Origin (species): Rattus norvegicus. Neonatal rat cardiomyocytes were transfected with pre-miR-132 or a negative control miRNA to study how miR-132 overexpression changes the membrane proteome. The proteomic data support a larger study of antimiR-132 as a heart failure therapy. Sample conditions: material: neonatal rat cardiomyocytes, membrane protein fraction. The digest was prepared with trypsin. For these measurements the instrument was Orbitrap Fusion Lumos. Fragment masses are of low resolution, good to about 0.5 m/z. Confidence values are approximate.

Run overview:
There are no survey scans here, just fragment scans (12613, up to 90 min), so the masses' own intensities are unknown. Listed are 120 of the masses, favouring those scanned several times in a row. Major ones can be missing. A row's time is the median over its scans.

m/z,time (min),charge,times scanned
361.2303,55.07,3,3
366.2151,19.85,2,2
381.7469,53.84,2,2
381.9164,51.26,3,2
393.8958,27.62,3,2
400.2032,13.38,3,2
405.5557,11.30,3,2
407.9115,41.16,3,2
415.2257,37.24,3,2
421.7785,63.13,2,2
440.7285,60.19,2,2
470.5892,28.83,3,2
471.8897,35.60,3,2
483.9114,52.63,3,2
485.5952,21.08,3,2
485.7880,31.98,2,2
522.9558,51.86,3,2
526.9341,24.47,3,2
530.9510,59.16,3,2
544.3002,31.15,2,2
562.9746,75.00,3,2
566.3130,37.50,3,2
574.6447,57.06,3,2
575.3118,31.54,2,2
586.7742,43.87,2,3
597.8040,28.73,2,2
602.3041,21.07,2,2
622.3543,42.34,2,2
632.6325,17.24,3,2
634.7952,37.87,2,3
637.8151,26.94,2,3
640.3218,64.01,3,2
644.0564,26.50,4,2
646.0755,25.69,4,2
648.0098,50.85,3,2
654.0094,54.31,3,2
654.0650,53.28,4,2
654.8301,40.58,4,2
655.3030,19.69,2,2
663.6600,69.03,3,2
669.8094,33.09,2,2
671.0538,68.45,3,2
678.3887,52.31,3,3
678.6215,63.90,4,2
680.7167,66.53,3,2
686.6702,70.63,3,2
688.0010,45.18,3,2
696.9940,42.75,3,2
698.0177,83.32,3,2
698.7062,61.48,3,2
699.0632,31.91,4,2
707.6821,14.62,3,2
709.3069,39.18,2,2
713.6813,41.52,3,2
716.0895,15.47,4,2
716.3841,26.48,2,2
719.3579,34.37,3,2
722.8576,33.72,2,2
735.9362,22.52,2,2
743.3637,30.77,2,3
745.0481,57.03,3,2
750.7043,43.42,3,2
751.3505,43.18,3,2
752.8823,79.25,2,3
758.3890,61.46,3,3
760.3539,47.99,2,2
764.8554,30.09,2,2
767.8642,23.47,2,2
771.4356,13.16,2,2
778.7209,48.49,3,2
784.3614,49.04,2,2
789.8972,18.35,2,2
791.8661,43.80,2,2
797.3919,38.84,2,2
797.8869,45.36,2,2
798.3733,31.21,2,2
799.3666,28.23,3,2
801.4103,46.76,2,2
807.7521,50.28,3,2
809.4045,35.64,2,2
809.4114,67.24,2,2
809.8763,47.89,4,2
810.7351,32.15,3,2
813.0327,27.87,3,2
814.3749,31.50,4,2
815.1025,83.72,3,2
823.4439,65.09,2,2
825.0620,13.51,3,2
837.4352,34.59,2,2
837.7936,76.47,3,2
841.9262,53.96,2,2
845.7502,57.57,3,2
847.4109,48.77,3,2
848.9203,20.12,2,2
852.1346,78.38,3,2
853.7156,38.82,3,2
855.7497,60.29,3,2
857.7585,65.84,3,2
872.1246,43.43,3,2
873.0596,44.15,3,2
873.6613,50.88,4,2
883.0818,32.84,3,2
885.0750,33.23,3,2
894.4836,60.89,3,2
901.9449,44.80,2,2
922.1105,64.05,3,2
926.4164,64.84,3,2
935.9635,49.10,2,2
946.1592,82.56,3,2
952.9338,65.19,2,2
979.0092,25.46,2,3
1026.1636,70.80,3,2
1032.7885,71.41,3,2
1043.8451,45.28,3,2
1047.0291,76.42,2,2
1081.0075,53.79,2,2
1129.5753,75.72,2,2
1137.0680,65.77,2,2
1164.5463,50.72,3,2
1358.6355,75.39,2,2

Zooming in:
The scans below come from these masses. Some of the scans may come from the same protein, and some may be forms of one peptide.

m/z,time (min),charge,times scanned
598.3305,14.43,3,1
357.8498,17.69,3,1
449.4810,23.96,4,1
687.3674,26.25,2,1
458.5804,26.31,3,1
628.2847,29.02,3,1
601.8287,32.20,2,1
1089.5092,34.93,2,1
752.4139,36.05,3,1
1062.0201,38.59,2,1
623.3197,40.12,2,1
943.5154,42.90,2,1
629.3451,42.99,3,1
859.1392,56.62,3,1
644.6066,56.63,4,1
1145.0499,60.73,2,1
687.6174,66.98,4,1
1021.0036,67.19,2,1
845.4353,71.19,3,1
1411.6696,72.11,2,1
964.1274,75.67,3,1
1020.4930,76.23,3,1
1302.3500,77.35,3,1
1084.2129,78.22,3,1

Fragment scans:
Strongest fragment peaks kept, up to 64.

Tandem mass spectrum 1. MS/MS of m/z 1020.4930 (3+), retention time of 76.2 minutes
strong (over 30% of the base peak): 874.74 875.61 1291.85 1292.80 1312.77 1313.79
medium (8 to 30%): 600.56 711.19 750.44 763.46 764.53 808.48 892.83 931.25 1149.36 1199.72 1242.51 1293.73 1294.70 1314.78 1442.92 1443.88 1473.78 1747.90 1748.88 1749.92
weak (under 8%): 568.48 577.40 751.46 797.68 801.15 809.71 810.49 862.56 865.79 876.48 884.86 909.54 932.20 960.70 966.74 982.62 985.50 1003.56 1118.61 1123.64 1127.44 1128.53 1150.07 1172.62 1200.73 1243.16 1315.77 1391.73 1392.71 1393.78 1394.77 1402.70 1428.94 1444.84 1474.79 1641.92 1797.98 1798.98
Match: ALNDLKDQTEAIPC(cam)VVGDEEVWTSDVR (prob. 90%)
Source protein: Delta-1-pyrroline-5-carboxylate dehydrogenase, mitochondrial (Aldh4a1, P0C2X9)
Identified fragments: {"874.74": "y15²⁺", "1312.77": "b12", "1313.79": "b12 M+1", "1292.80": "b23²⁺ or y11", "763.46": "y6", "1149.36": "b21²⁺", "1747.90": "y15", "1748.88": "y15 M+1", "1199.72": "b11", "1242.51": "b22²⁺", "764.53": "y6 M+1", "931.25": "y16²⁺", "600.56": "b11²⁺", "1473.78": "y13-NH3", "1128.53": "b10", "1391.73": "y12", "1474.79": "y13-NH3 M+1", "1200.73": "b11 M+1", "966.74": "y17²⁺", "577.40": "y5", "982.62": "b9-NH3", "1392.71": "y12 M+1", "862.56": "y7"}

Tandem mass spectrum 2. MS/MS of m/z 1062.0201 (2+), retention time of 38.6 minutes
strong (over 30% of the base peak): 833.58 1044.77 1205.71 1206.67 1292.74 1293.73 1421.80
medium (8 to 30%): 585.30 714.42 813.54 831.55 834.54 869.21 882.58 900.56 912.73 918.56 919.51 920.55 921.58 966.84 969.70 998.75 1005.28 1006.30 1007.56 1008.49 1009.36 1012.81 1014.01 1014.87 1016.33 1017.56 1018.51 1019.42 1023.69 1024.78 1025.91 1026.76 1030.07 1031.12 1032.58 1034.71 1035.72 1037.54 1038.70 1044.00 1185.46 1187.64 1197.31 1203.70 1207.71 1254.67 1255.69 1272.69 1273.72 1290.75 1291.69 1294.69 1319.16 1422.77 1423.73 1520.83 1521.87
Match: VSISSEVESPTSSPSSSSLQK (prob. 99%)
Source protein: Copper-transporting ATPase 1 (Atp7a, P70705)
Identified fragments: {"1205.71": "y12", "1292.74": "y13", "1206.67": "y12 M+1", "833.58": "y8", "1293.73": "y13 M+1", "1421.80": "y14", "920.55": "y9", "1422.77": "y14 M+1", "834.54": "y8 M+1", "1272.69": "b13-H2O", "1520.83": "y15", "1007.56": "y10", "918.56": "b9", "1521.87": "y15 M+1", "900.56": "b9-H2O", "1012.81": "y20²⁺", "585.30": "b6-H2O", "1008.49": "y10 M+1", "1273.72": "b13-H2O M+1", "1290.75": "b13", "813.54": "b8-H2O", "921.58": "y9 M+1", "831.55": "b8", "869.21": "y17²⁺", "912.73": "y18²⁺", "1291.69": "b13 M+1", "1203.70": "b12", "919.51": "b9 M+1", "1187.64": "y12-H2O"}

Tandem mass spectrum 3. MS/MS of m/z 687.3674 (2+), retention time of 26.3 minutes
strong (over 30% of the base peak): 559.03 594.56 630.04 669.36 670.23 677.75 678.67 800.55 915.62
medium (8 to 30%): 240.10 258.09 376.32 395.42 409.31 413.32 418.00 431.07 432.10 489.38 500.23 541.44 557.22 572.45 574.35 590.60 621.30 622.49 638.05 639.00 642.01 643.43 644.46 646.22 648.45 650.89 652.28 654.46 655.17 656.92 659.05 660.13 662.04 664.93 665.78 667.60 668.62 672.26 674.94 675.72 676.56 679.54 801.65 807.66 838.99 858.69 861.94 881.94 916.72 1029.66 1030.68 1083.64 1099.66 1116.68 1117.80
Match: DAASNDIPTLTKK (prob. 99%)
Source protein: Reticulon-4 (Rtn4, Q9JK11)
Identified fragments: {"678.67": "precursor-H2O²⁺", "669.36": "b7-H2O", "630.04": "y12²⁺", "594.56": "y11²⁺", "800.55": "y7", "559.03": "y10²⁺", "915.62": "y8", "1116.68": "y10", "574.35": "b6", "1029.66": "y9", "801.65": "y7 M+1", "916.72": "y8 M+1", "1030.68": "y9 M+1", "1117.80": "y10 M+1", "376.32": "y3", "489.38": "y4", "572.45": "y5-H2O", "258.09": "b3", "557.22": "b6-NH3", "1099.66": "b11 or y10-NH3", "240.10": "b3-H2O"}

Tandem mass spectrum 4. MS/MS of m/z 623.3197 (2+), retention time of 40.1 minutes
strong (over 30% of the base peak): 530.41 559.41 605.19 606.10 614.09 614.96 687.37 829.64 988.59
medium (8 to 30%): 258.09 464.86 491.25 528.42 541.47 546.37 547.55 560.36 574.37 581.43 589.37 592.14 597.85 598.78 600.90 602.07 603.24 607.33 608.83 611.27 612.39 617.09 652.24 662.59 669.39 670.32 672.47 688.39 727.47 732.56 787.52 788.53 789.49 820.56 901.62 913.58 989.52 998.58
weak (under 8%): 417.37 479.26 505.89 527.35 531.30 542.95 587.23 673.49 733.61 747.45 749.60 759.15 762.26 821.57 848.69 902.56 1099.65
Relative to scan 3, this peptide measures about 128.10 Da lighter. Recurring here: that scan's b3 and b6. Shifted by that mass, divided by the ion's charge: scan 3's y7 to 672.47 (y6 here), y8 to 787.52 (y7 here), y9 to 901.62 (y8 here), y10 to 988.59 (y9 here), y11²⁺ to 530.41 (y10²⁺ here).
Match: DAASNDIPTLTK (prob. 99%)
Source protein: Reticulon-4 (Rtn4, Q9JK11)
Identified fragments: {"559.41": "y5", "614.09": "precursor-H2O²⁺", "687.37": "b7", "530.41": "y10²⁺", "988.59": "y9", "560.36": "y5 M+1", "901.62": "y8", "670.32": "b7-NH3", "787.52": "y7", "669.39": "b7-H2O", "574.37": "b6", "672.47": "y6", "989.52": "y9 M+1", "688.39": "b7 M+1", "258.09": "b3", "998.58": "b10", "1099.65": "b11", "902.56": "y8 M+1"}

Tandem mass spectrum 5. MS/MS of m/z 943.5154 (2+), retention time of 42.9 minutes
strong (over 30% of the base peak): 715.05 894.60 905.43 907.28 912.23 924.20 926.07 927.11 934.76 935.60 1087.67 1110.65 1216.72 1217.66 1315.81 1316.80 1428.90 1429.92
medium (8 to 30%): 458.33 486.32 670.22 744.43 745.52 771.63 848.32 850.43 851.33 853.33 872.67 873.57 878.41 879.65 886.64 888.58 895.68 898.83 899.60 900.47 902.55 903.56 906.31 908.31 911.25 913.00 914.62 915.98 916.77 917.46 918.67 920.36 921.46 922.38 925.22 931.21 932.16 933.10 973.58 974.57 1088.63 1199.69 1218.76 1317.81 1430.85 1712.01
Match: GESAILVENTKEEVIVR (prob. 99%)
Source protein: Reticulon-4 (Rtn4, Q9JK11)
Identified fragments: {"1216.72": "y10", "1315.81": "y11", "1217.66": "y10 M+1", "1428.90": "y12", "1429.92": "y12 M+1", "1316.80": "y11 M+1", "934.76": "precursor-H2O²⁺", "1087.67": "y9", "715.05": "y12²⁺", "744.43": "y6", "1088.63": "y9 M+1", "771.63": "y13²⁺", "973.58": "y8", "872.67": "y7", "458.33": "b5", "486.32": "y4", "1712.01": "b16", "1199.69": "y10-NH3", "745.52": "y6 M+1"}

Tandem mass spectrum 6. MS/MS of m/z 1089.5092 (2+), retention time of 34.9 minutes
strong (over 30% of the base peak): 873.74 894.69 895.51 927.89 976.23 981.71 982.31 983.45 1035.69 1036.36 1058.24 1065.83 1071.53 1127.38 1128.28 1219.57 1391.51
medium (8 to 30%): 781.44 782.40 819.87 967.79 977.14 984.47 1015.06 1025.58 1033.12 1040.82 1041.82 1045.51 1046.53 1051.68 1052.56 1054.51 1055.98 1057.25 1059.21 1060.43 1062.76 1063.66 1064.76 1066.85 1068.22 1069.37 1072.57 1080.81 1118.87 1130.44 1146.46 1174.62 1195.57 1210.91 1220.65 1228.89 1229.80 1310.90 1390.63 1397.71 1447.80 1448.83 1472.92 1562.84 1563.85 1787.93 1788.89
Match: NIYPKDEVHVSDEFSENR (prob. 90%)
Source protein: Reticulon-4 (Rtn4, Q9JK11)
Identified fragments: {"894.69": "y15²⁺", "976.23": "y16²⁺", "1219.57": "y10", "781.44": "y6", "1220.65": "y10 M+1", "1080.81": "precursor-H2O²⁺", "1787.93": "y15", "1195.57": "b10", "1788.89": "y15 M+1", "1447.80": "y12", "782.40": "y6 M+1", "1563.85": "y13 M+1", "1397.71": "b12", "1448.83": "y12 M+1", "1562.84": "y13"}

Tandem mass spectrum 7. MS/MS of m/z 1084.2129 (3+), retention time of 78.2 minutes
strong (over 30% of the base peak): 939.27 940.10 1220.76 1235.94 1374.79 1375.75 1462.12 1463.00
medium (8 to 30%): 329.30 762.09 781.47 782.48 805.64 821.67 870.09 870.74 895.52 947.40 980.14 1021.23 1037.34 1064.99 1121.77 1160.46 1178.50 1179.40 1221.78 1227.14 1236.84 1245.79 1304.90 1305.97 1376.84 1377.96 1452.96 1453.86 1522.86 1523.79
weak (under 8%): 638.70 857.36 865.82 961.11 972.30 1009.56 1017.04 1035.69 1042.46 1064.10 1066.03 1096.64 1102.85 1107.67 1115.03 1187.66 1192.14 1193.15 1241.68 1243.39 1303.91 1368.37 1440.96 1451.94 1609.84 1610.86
Match: VYSLFREPDAPVPGLSPSEWNQPGQGIPGR (prob. 90%)
Source protein: Latent-transforming growth factor beta-binding protein 2 (Ltbp2, O35806)
Identified fragments: {"939.27": "y18²⁺", "1462.12": "b27²⁺", "1374.79": "b12", "1375.75": "b12 M+1", "1235.94": "b22²⁺", "781.47": "y8", "1037.34": "y20²⁺", "1453.86": "b13-H2O", "1178.50": "b10 or y23²⁺", "782.48": "y8 M+1", "895.52": "b7", "1523.79": "y14 M+1", "805.64": "y15²⁺", "821.67": "b15²⁺", "1452.96": "b27-H2O²⁺", "329.30": "y3", "762.09": "y14²⁺", "1522.86": "y14", "1609.84": "y15", "1303.91": "b24-H2O²⁺", "1107.67": "b9", "1243.39": "y24²⁺", "1610.86": "y15 M+1"}

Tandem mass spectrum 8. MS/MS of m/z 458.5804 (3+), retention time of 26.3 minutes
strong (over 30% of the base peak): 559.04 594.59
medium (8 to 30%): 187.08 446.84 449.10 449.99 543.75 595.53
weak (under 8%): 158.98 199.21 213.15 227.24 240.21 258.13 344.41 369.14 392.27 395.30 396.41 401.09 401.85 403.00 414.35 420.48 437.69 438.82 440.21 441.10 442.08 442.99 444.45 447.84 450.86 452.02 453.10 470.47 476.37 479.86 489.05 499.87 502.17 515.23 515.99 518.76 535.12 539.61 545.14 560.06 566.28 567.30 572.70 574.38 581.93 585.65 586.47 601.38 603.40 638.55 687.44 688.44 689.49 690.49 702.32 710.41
The same neutral mass as scan 3, in a different charge state and at about the same time. Shared peaks include scan 3's b3, b6, y10²⁺ and y11²⁺.
Match: DAASNDIPTLTKK (prob. 99%)
Source protein: Reticulon-4 (Rtn4, Q9JK11)
Identified fragments: {"594.59": "y11²⁺", "559.04": "y10²⁺", "187.08": "b2", "158.98": "a2", "441.10": "b5-H2O", "515.23": "y9²⁺", "258.13": "b3", "574.38": "b6"}

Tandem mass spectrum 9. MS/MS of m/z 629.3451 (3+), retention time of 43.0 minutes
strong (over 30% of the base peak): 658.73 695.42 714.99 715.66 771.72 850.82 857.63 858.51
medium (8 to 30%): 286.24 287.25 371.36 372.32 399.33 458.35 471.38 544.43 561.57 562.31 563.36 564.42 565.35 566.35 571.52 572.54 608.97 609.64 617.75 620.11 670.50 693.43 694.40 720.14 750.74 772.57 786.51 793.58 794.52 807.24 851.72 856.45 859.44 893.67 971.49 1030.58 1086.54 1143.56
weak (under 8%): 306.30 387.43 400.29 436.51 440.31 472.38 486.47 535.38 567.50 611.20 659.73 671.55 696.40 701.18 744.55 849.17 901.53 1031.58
Same neutral mass as scan 5, at another charge and at about the same time. The peaks in common include scan 5's b5, y4, y6, y12²⁺ and y13²⁺.
Match: GESAILVENTKEEVIVR (prob. 99%)
Source protein: Reticulon-4 (Rtn4, Q9JK11)
Identified fragments: {"850.82": "y15²⁺", "658.73": "y11²⁺", "714.99": "y12²⁺", "771.72": "y13²⁺", "807.24": "y14²⁺ or b15²⁺", "608.97": "y10²⁺", "544.43": "y9²⁺", "856.45": "b16²⁺", "750.74": "b14²⁺", "458.35": "b5", "670.50": "b7", "701.18": "b13²⁺", "744.55": "y6", "387.43": "y3", "486.47": "y4", "440.31": "b5-H2O", "535.38": "y9-H2O²⁺"}

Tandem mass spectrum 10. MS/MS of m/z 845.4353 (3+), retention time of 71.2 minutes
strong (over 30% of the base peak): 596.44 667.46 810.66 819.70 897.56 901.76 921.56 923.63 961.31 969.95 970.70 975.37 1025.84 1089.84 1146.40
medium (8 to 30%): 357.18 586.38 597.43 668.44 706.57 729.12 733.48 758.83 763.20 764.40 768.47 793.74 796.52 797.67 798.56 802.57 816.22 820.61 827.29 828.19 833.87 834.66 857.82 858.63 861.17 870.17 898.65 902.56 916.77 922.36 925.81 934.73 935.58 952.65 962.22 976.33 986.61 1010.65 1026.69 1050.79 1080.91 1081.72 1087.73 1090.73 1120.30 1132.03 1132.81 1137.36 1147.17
Match: DQLQTFSEEHPVLLTEAPLNPR (prob. 99%)
Source protein: Alpha-centractin (Actr1a, P85515)
Identified fragments: {"1025.84": "y18²⁺", "1146.40": "y20²⁺", "1089.84": "y19²⁺", "596.44": "y5", "901.76": "y16²⁺", "975.37": "y17²⁺", "667.46": "y6", "969.95": "b17²⁺", "897.56": "y8", "819.70": "b14²⁺", "810.66": "b14-H2O²⁺", "796.52": "y7", "597.43": "y5 M+1", "934.73": "b16²⁺", "793.74": "y14²⁺", "1010.65": "y9", "861.17": "b15-H2O²⁺", "797.67": "y7 M+1", "898.65": "y8 M+1", "763.20": "b13²⁺", "870.17": "b15²⁺", "668.44": "y6 M+1", "729.12": "y13²⁺", "1132.03": "b20²⁺", "357.18": "b3", "706.57": "b12²⁺", "586.38": "b5", "733.48": "b6"}

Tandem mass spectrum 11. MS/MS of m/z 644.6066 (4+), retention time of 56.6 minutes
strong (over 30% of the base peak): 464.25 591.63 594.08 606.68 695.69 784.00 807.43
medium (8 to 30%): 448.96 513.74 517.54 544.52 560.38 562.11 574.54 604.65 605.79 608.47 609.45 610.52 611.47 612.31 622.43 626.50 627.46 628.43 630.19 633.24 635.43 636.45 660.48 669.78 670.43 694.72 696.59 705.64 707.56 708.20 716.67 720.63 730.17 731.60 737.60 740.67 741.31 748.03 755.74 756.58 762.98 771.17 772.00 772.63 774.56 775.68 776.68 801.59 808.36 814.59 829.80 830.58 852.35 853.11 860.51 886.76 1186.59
Match: GVAEVLRDGEC(cam)PAVIIPSKPLAQR (prob. 99%)
Source protein: Choline transporter-like protein 2 (Slc44a2, B4F795)
Identified fragments: {"695.69": "y13²⁺", "807.43": "y22³⁺", "464.25": "y13³⁺", "594.08": "b11²⁺", "784.00": "b15²⁺", "775.68": "y14²⁺", "513.74": "b10²⁺", "1186.59": "b11"}

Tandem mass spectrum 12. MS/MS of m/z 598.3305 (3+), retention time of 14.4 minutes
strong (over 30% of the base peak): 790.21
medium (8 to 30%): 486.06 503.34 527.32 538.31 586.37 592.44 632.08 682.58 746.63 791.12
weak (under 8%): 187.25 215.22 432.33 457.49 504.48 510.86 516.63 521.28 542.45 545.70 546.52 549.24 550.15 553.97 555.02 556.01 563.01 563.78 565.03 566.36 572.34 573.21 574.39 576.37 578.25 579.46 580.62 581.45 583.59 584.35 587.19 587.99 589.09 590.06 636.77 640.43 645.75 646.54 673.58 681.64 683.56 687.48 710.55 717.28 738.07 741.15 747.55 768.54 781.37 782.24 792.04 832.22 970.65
Match: TLSQTRPLQQHAGLSR (prob. 99%)
Source protein: Latent-transforming growth factor beta-binding protein 2 (Ltbp2, O35806)
Identified fragments: {"790.21": "y14²⁺", "527.32": "y14³⁺", "592.44": "precursor-H2O³⁺", "746.63": "y13²⁺", "682.58": "y12²⁺", "503.34": "y5", "632.08": "y11²⁺", "432.33": "y4", "640.43": "y6", "553.97": "y10²⁺", "504.48": "y5 M+1", "215.22": "b2", "768.54": "y7", "687.48": "b6"}

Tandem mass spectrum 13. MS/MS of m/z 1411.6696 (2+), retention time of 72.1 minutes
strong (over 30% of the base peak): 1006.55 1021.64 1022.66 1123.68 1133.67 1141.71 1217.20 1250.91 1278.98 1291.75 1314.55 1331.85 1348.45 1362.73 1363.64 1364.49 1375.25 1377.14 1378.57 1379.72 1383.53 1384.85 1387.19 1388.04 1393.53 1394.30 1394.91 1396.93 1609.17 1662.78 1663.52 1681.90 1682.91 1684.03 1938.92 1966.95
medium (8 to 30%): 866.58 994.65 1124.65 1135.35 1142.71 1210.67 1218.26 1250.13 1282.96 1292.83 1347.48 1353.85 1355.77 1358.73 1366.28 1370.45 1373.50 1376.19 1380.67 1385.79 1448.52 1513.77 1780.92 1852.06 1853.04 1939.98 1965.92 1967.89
Match: EHGYLGNLSAVSSSEGTIEETLNEASK (prob. 90%)
Source protein: Reticulon-4 (Rtn4, Q9JK11)
Identified fragments: {"1681.90": "y16", "1682.91": "y16 M+1", "1133.67": "y10", "1291.75": "y12", "1278.98": "y25²⁺", "1123.68": "b11-H2O", "1141.71": "b11", "1938.92": "y19", "1513.77": "b15-H2O", "1250.13": "y24²⁺", "1939.98": "y19 M+1", "1210.67": "b12-H2O", "866.58": "b8-H2O", "1292.83": "y12 M+1", "1780.92": "y17", "1142.71": "b11 M+1", "1347.48": "y26²⁺", "1852.06": "y18", "1853.04": "y18 M+1"}

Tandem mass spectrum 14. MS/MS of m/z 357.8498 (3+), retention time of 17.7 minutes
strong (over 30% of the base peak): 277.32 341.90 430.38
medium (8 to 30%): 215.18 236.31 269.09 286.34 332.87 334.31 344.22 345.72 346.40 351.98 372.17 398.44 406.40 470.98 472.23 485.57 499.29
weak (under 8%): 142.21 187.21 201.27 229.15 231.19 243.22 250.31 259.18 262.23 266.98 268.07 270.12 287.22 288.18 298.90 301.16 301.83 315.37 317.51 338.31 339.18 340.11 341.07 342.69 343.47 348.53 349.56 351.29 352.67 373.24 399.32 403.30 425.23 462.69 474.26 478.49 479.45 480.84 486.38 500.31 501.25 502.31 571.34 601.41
Match: ELEEAPDIR (prob. 95%)
Source protein: RNA polymerase II subunit A C-terminal domain phosphatase (Ctdp1, A0A0G2K0J7)
Identified fragments: {"341.90": "y6-H2O²⁺", "286.34": "y5²⁺", "372.17": "b3", "215.18": "a2", "351.98": "precursor-H2O³⁺", "472.23": "y8²⁺", "406.40": "y7-H2O²⁺", "344.22": "a3", "243.22": "b2", "501.25": "b4", "571.34": "y5", "373.24": "b3 M+1", "403.30": "y3", "502.31": "b4 M+1"}

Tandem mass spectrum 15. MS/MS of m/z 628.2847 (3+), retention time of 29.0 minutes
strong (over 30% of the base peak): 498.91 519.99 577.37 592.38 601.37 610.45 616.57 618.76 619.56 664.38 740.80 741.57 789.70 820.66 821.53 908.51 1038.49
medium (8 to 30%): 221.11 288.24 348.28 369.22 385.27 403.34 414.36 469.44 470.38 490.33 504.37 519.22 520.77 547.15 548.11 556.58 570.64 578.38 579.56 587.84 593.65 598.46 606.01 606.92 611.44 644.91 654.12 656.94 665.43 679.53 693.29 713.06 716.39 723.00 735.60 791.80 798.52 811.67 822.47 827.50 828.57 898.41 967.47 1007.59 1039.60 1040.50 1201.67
Match: EIC(cam)PAGHGYAYSSSDIR (prob. 99%)
Source protein: Latent-transforming growth factor beta-binding protein 2 (Ltbp2, O35806)
Identified fragments: {"610.45": "b11²⁺", "664.38": "y6", "740.80": "b14²⁺ or y14²⁺", "820.66": "y15²⁺", "601.37": "b11-H2O²⁺", "519.99": "b10-H2O²⁺", "577.37": "y5", "385.27": "y3-H2O or b3-H2O", "490.33": "y4", "644.91": "b12-H2O²⁺", "827.50": "y7", "798.52": "b15²⁺", "665.43": "y6 M+1", "288.24": "y2", "656.94": "y12²⁺", "403.34": "y3 or b3", "898.41": "y8", "414.36": "y7²⁺", "578.38": "y5 M+1", "967.47": "b9-H2O", "828.57": "y7 M+1", "654.12": "b12²⁺"}

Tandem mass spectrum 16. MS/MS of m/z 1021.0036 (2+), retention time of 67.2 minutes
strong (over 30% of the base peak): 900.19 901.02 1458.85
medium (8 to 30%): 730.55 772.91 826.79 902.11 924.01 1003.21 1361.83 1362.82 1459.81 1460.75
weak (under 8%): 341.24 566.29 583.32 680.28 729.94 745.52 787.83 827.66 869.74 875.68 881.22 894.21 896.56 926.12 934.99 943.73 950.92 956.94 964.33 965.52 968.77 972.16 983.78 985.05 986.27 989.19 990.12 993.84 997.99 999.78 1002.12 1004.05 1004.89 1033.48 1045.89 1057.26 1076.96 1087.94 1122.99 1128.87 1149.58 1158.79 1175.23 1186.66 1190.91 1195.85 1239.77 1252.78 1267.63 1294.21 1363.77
Match: LEPENPPPYEEAMNVALK (prob. 90%)
Source protein: Reticulon-4 (Rtn4, Q9JK11)
Identified fragments: {"900.19": "y16²⁺", "1458.85": "y13", "1459.81": "y13 M+1", "1361.83": "y12", "1362.82": "y12 M+1", "729.94": "y13²⁺", "583.32": "b5", "1267.63": "a11", "566.29": "b5-NH3", "875.68": "y8", "680.28": "b6"}

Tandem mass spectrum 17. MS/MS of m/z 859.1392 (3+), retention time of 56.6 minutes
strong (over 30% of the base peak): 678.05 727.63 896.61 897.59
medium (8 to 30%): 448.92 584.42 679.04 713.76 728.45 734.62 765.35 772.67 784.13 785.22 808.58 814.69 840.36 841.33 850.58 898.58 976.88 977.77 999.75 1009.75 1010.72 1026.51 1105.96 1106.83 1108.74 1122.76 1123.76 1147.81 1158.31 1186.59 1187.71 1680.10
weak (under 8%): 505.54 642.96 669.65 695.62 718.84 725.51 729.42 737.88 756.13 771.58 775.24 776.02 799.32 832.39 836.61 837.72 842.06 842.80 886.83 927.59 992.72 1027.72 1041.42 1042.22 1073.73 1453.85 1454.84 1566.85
Match: GVAEVLRDGEC(cam)PAVIIPSKPLAQR (prob. 90%)
Source protein: Choline transporter-like protein 2 (Slc44a2, B4F795)
Identified fragments: {"896.61": "y8", "727.63": "b14²⁺", "678.05": "b13²⁺", "1009.75": "y9", "784.13": "b15²⁺", "1122.76": "y10", "1186.59": "b11", "584.42": "y5", "1123.76": "y10 M+1", "1010.72": "y9 M+1", "448.92": "y8²⁺", "1187.71": "b11 M+1", "1026.51": "b10", "1566.85": "b15", "725.51": "b7", "505.54": "y9²⁺", "992.72": "y9-NH3", "1454.84": "b14 M+1", "1453.85": "b14"}

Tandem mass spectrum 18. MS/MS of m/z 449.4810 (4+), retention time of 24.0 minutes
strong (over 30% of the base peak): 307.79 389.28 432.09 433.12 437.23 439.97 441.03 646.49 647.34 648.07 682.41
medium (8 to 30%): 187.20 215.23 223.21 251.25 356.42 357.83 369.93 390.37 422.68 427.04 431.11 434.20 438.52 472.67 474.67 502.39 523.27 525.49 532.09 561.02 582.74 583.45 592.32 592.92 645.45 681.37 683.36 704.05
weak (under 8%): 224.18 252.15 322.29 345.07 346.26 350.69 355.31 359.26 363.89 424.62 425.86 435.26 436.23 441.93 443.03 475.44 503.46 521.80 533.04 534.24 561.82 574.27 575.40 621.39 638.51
Match: HYKDGHPITDELLEK (prob. 90%)
Source protein: Neurolysin, mitochondrial (Nln, P42676)
Identified fragments: {"389.28": "y3", "647.34": "b11²⁺", "432.09": "b11³⁺", "502.39": "y4", "704.05": "b12²⁺", "215.23": "b3²⁺", "582.74": "b10²⁺", "369.93": "b6²⁺", "390.37": "y3 M+1", "474.67": "b8²⁺", "525.49": "b9²⁺"}

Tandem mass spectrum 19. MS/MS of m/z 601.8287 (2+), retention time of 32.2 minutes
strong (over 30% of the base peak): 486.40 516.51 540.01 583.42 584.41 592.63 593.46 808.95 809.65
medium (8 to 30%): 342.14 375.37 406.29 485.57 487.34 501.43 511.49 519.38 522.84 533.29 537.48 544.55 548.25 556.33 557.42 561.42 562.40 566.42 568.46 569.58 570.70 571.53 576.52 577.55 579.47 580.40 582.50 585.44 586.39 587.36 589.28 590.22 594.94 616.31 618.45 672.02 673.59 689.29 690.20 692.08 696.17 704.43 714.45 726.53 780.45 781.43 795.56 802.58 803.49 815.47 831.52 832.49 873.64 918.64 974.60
Match: NNTALQSVSLR (prob. 60%)
Identified fragments: {"592.63": "precursor-H2O²⁺", "802.58": "y7", "689.29": "y6", "873.64": "y8", "375.37": "y3", "974.60": "y9", "803.49": "y7 M+1", "690.20": "y6 M+1", "561.42": "y5"}

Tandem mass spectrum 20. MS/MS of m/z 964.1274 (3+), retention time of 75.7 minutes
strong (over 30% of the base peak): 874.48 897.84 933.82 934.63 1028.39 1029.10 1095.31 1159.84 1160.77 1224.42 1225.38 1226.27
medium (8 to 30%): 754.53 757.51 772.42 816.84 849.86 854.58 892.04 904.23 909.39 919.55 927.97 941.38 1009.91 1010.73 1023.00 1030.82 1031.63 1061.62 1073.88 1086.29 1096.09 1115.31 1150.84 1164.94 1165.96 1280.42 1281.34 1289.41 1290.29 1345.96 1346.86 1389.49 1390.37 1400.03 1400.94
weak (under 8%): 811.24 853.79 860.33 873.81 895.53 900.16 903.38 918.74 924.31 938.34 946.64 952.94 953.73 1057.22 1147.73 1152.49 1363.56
Match: ISLQMEEFNTAIYSNDDLLSSKEDK (prob. 90%)
Source protein: Reticulon-4 (Rtn4, Q9JK11)
Identified fragments: {"1225.38": "y21²⁺", "1159.84": "y20²⁺", "1095.31": "y19²⁺", "897.84": "y23³⁺", "1289.41": "y22²⁺", "1030.82": "y18²⁺", "1345.96": "y23²⁺", "1389.49": "y24²⁺", "919.55": "y8", "849.86": "y15²⁺", "757.51": "y13²⁺", "900.16": "y16²⁺"}

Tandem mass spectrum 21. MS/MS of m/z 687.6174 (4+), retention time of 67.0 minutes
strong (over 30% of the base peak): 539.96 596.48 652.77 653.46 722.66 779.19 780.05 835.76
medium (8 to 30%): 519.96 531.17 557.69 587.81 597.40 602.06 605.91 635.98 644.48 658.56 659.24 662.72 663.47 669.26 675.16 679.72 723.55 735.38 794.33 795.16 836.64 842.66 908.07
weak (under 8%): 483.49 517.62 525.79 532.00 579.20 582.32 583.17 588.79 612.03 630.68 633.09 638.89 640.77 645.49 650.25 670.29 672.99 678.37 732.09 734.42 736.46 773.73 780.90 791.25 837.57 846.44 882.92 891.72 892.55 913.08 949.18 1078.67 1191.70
Match: LYSTWIGGSILASLDTFKKM(ox)WVSK (prob. 60%)
Source protein: Alpha-centractin (Actr1a, P85515), if the peptide is right
Identified fragments: {"779.19": "y13²⁺", "835.76": "y14²⁺", "596.48": "b11²⁺", "539.96": "b10²⁺", "794.33": "y6", "519.96": "y13³⁺", "795.16": "y6 M+1", "675.16": "b13²⁺", "557.69": "y14³⁺", "732.09": "b14²⁺", "1191.70": "b11", "1078.67": "b10"}

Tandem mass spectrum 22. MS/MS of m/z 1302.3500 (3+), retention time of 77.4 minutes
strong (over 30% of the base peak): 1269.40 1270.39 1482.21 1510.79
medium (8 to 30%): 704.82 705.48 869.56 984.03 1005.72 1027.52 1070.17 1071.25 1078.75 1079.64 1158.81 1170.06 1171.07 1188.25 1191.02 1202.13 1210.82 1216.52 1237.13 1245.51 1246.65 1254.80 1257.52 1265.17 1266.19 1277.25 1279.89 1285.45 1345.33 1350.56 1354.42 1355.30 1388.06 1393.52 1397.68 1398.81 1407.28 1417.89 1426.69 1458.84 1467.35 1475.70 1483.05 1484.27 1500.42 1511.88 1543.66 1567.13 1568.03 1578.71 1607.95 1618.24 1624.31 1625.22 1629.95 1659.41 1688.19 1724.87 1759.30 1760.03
Match: QFIAAQNLGPASGLPTPTSSPSSSSLPSPLSPTPRPFGR (prob. 90%)
Source protein: Palladin, cytoskeletal associated protein (Palld, A0A8I6ADX4)
Identified fragments: {"1269.40": "y25²⁺", "1482.21": "y30²⁺", "1354.42": "y27²⁺", "1397.68": "y28²⁺", "1071.25": "y21²⁺", "984.03": "y19²⁺", "1170.06": "y23²⁺", "1567.13": "y32²⁺", "1624.31": "y33²⁺", "1759.30": "y36²⁺", "1688.19": "y34²⁺", "1027.52": "y20²⁺"}

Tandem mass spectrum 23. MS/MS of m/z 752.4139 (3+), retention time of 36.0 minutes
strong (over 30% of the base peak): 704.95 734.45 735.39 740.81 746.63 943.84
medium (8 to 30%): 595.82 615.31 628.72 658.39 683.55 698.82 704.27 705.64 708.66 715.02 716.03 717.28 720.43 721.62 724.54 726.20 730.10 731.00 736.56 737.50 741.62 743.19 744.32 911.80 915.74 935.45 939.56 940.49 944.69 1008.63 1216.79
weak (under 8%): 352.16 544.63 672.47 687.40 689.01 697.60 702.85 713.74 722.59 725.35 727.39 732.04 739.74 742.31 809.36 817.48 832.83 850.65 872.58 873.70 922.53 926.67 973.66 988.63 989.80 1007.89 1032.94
Against scan 5, this peptide measures about 369.20 Da heavier. Recurring here: that scan's y6, y7, y8, y10 and y12²⁺.
Match: GSPKGESAILVENTKEEVIVR (prob. 99%)
Source protein: Reticulon-4 (Rtn4, Q9JK11)
Identified fragments: {"943.84": "y17²⁺", "746.63": "precursor-H2O³⁺", "744.32": "y6", "715.02": "y12²⁺", "683.55": "b14-H2O²⁺", "1216.79": "y10", "615.31": "y5", "658.39": "y11²⁺", "922.53": "b10-H2O", "1007.89": "y18²⁺", "850.65": "y15²⁺", "872.58": "y7", "352.16": "b4-H2O", "809.36": "b9-H2O", "973.66": "y8"}

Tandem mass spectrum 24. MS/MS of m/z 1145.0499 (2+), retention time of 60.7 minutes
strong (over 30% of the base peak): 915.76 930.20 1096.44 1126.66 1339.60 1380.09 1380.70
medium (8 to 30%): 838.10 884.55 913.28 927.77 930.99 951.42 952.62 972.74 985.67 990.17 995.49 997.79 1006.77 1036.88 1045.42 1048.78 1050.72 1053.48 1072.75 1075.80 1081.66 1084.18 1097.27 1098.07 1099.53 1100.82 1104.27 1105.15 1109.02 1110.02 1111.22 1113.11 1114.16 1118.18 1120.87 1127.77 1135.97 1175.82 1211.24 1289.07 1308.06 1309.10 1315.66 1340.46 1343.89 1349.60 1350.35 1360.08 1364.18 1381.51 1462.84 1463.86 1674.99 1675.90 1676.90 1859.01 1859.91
Match: LSTEPSPDFSNYSEIAKFEK (prob. 90%)
Source protein: Reticulon-4 (Rtn4, Q9JK11)
Identified fragments: {"930.20": "y16²⁺", "838.10": "y14²⁺", "1675.90": "y14 M+1", "1674.99": "y14", "1315.66": "y11", "1463.86": "y12 M+1", "1859.91": "y16 M+1", "1462.84": "y12", "951.42": "y8", "1859.01": "y16", "1135.97": "precursor-H2O²⁺"}

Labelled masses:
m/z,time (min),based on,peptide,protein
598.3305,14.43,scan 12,TLSQTRPLQQHAGLSR,Ltbp2
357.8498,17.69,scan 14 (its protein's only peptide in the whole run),ELEEAPDIR,Ctdp1 (rests on one peptide)
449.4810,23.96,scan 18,HYKDGHPITDELLEK,Nln
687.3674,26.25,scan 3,DAASNDIPTLTKK,Rtn4
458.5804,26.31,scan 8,DAASNDIPTLTKK,Rtn4
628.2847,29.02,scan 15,EIC(cam)PAGHGYAYSSSDIR,Ltbp2
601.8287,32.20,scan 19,NNTALQSVSLR (uncertain),-
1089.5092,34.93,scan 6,NIYPKDEVHVSDEFSENR,Rtn4
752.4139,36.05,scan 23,GSPKGESAILVENTKEEVIVR,Rtn4
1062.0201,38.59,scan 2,VSISSEVESPTSSPSSSSLQK,Atp7a
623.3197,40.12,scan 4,DAASNDIPTLTK,Rtn4
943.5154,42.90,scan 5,GESAILVENTKEEVIVR,Rtn4
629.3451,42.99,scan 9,GESAILVENTKEEVIVR,Rtn4
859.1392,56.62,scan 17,GVAEVLRDGEC(cam)PAVIIPSKPLAQR,Slc44a2
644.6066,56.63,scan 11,GVAEVLRDGEC(cam)PAVIIPSKPLAQR,Slc44a2
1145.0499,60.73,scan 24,LSTEPSPDFSNYSEIAKFEK,Rtn4
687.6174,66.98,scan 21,LYSTWIGGSILASLDTFKKM(ox)WVSK (uncertain),"Actr1a, if the peptide is right"
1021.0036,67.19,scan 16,LEPENPPPYEEAMNVALK,Rtn4
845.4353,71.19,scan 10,DQLQTFSEEHPVLLTEAPLNPR,Actr1a
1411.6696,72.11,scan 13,EHGYLGNLSAVSSSEGTIEETLNEASK,Rtn4
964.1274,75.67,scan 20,ISLQMEEFNTAIYSNDDLLSSKEDK,Rtn4
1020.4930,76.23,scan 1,ALNDLKDQTEAIPC(cam)VVGDEEVWTSDVR,Aldh4a1
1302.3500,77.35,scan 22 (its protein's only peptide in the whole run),QFIAAQNLGPASGLPTPTSSPSSSSLPSPLSPTPRPFGR,Palld (rests on one peptide)
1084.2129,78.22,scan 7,VYSLFREPDAPVPGLSPSEWNQPGQGIPGR,Ltbp2

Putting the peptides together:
- Scans 3, 4, 5, 6, 8, 9, 13, 16, 20, 23 and 24: 9 peptides of Reticulon-4 (Rtn4, Q9JK11). These scans cover residues 236-262, 294-314, 629-646, 684-703, 787-799, 802-826 and 896-913 of its 1163 residues.
- Scans 7, 12 and 15: 3 peptides of Latent-transforming growth factor beta-binding protein 2 (Ltbp2, O35806). These scans cover residues 68-97, 268-283 and 708-724 of its 1764 residues.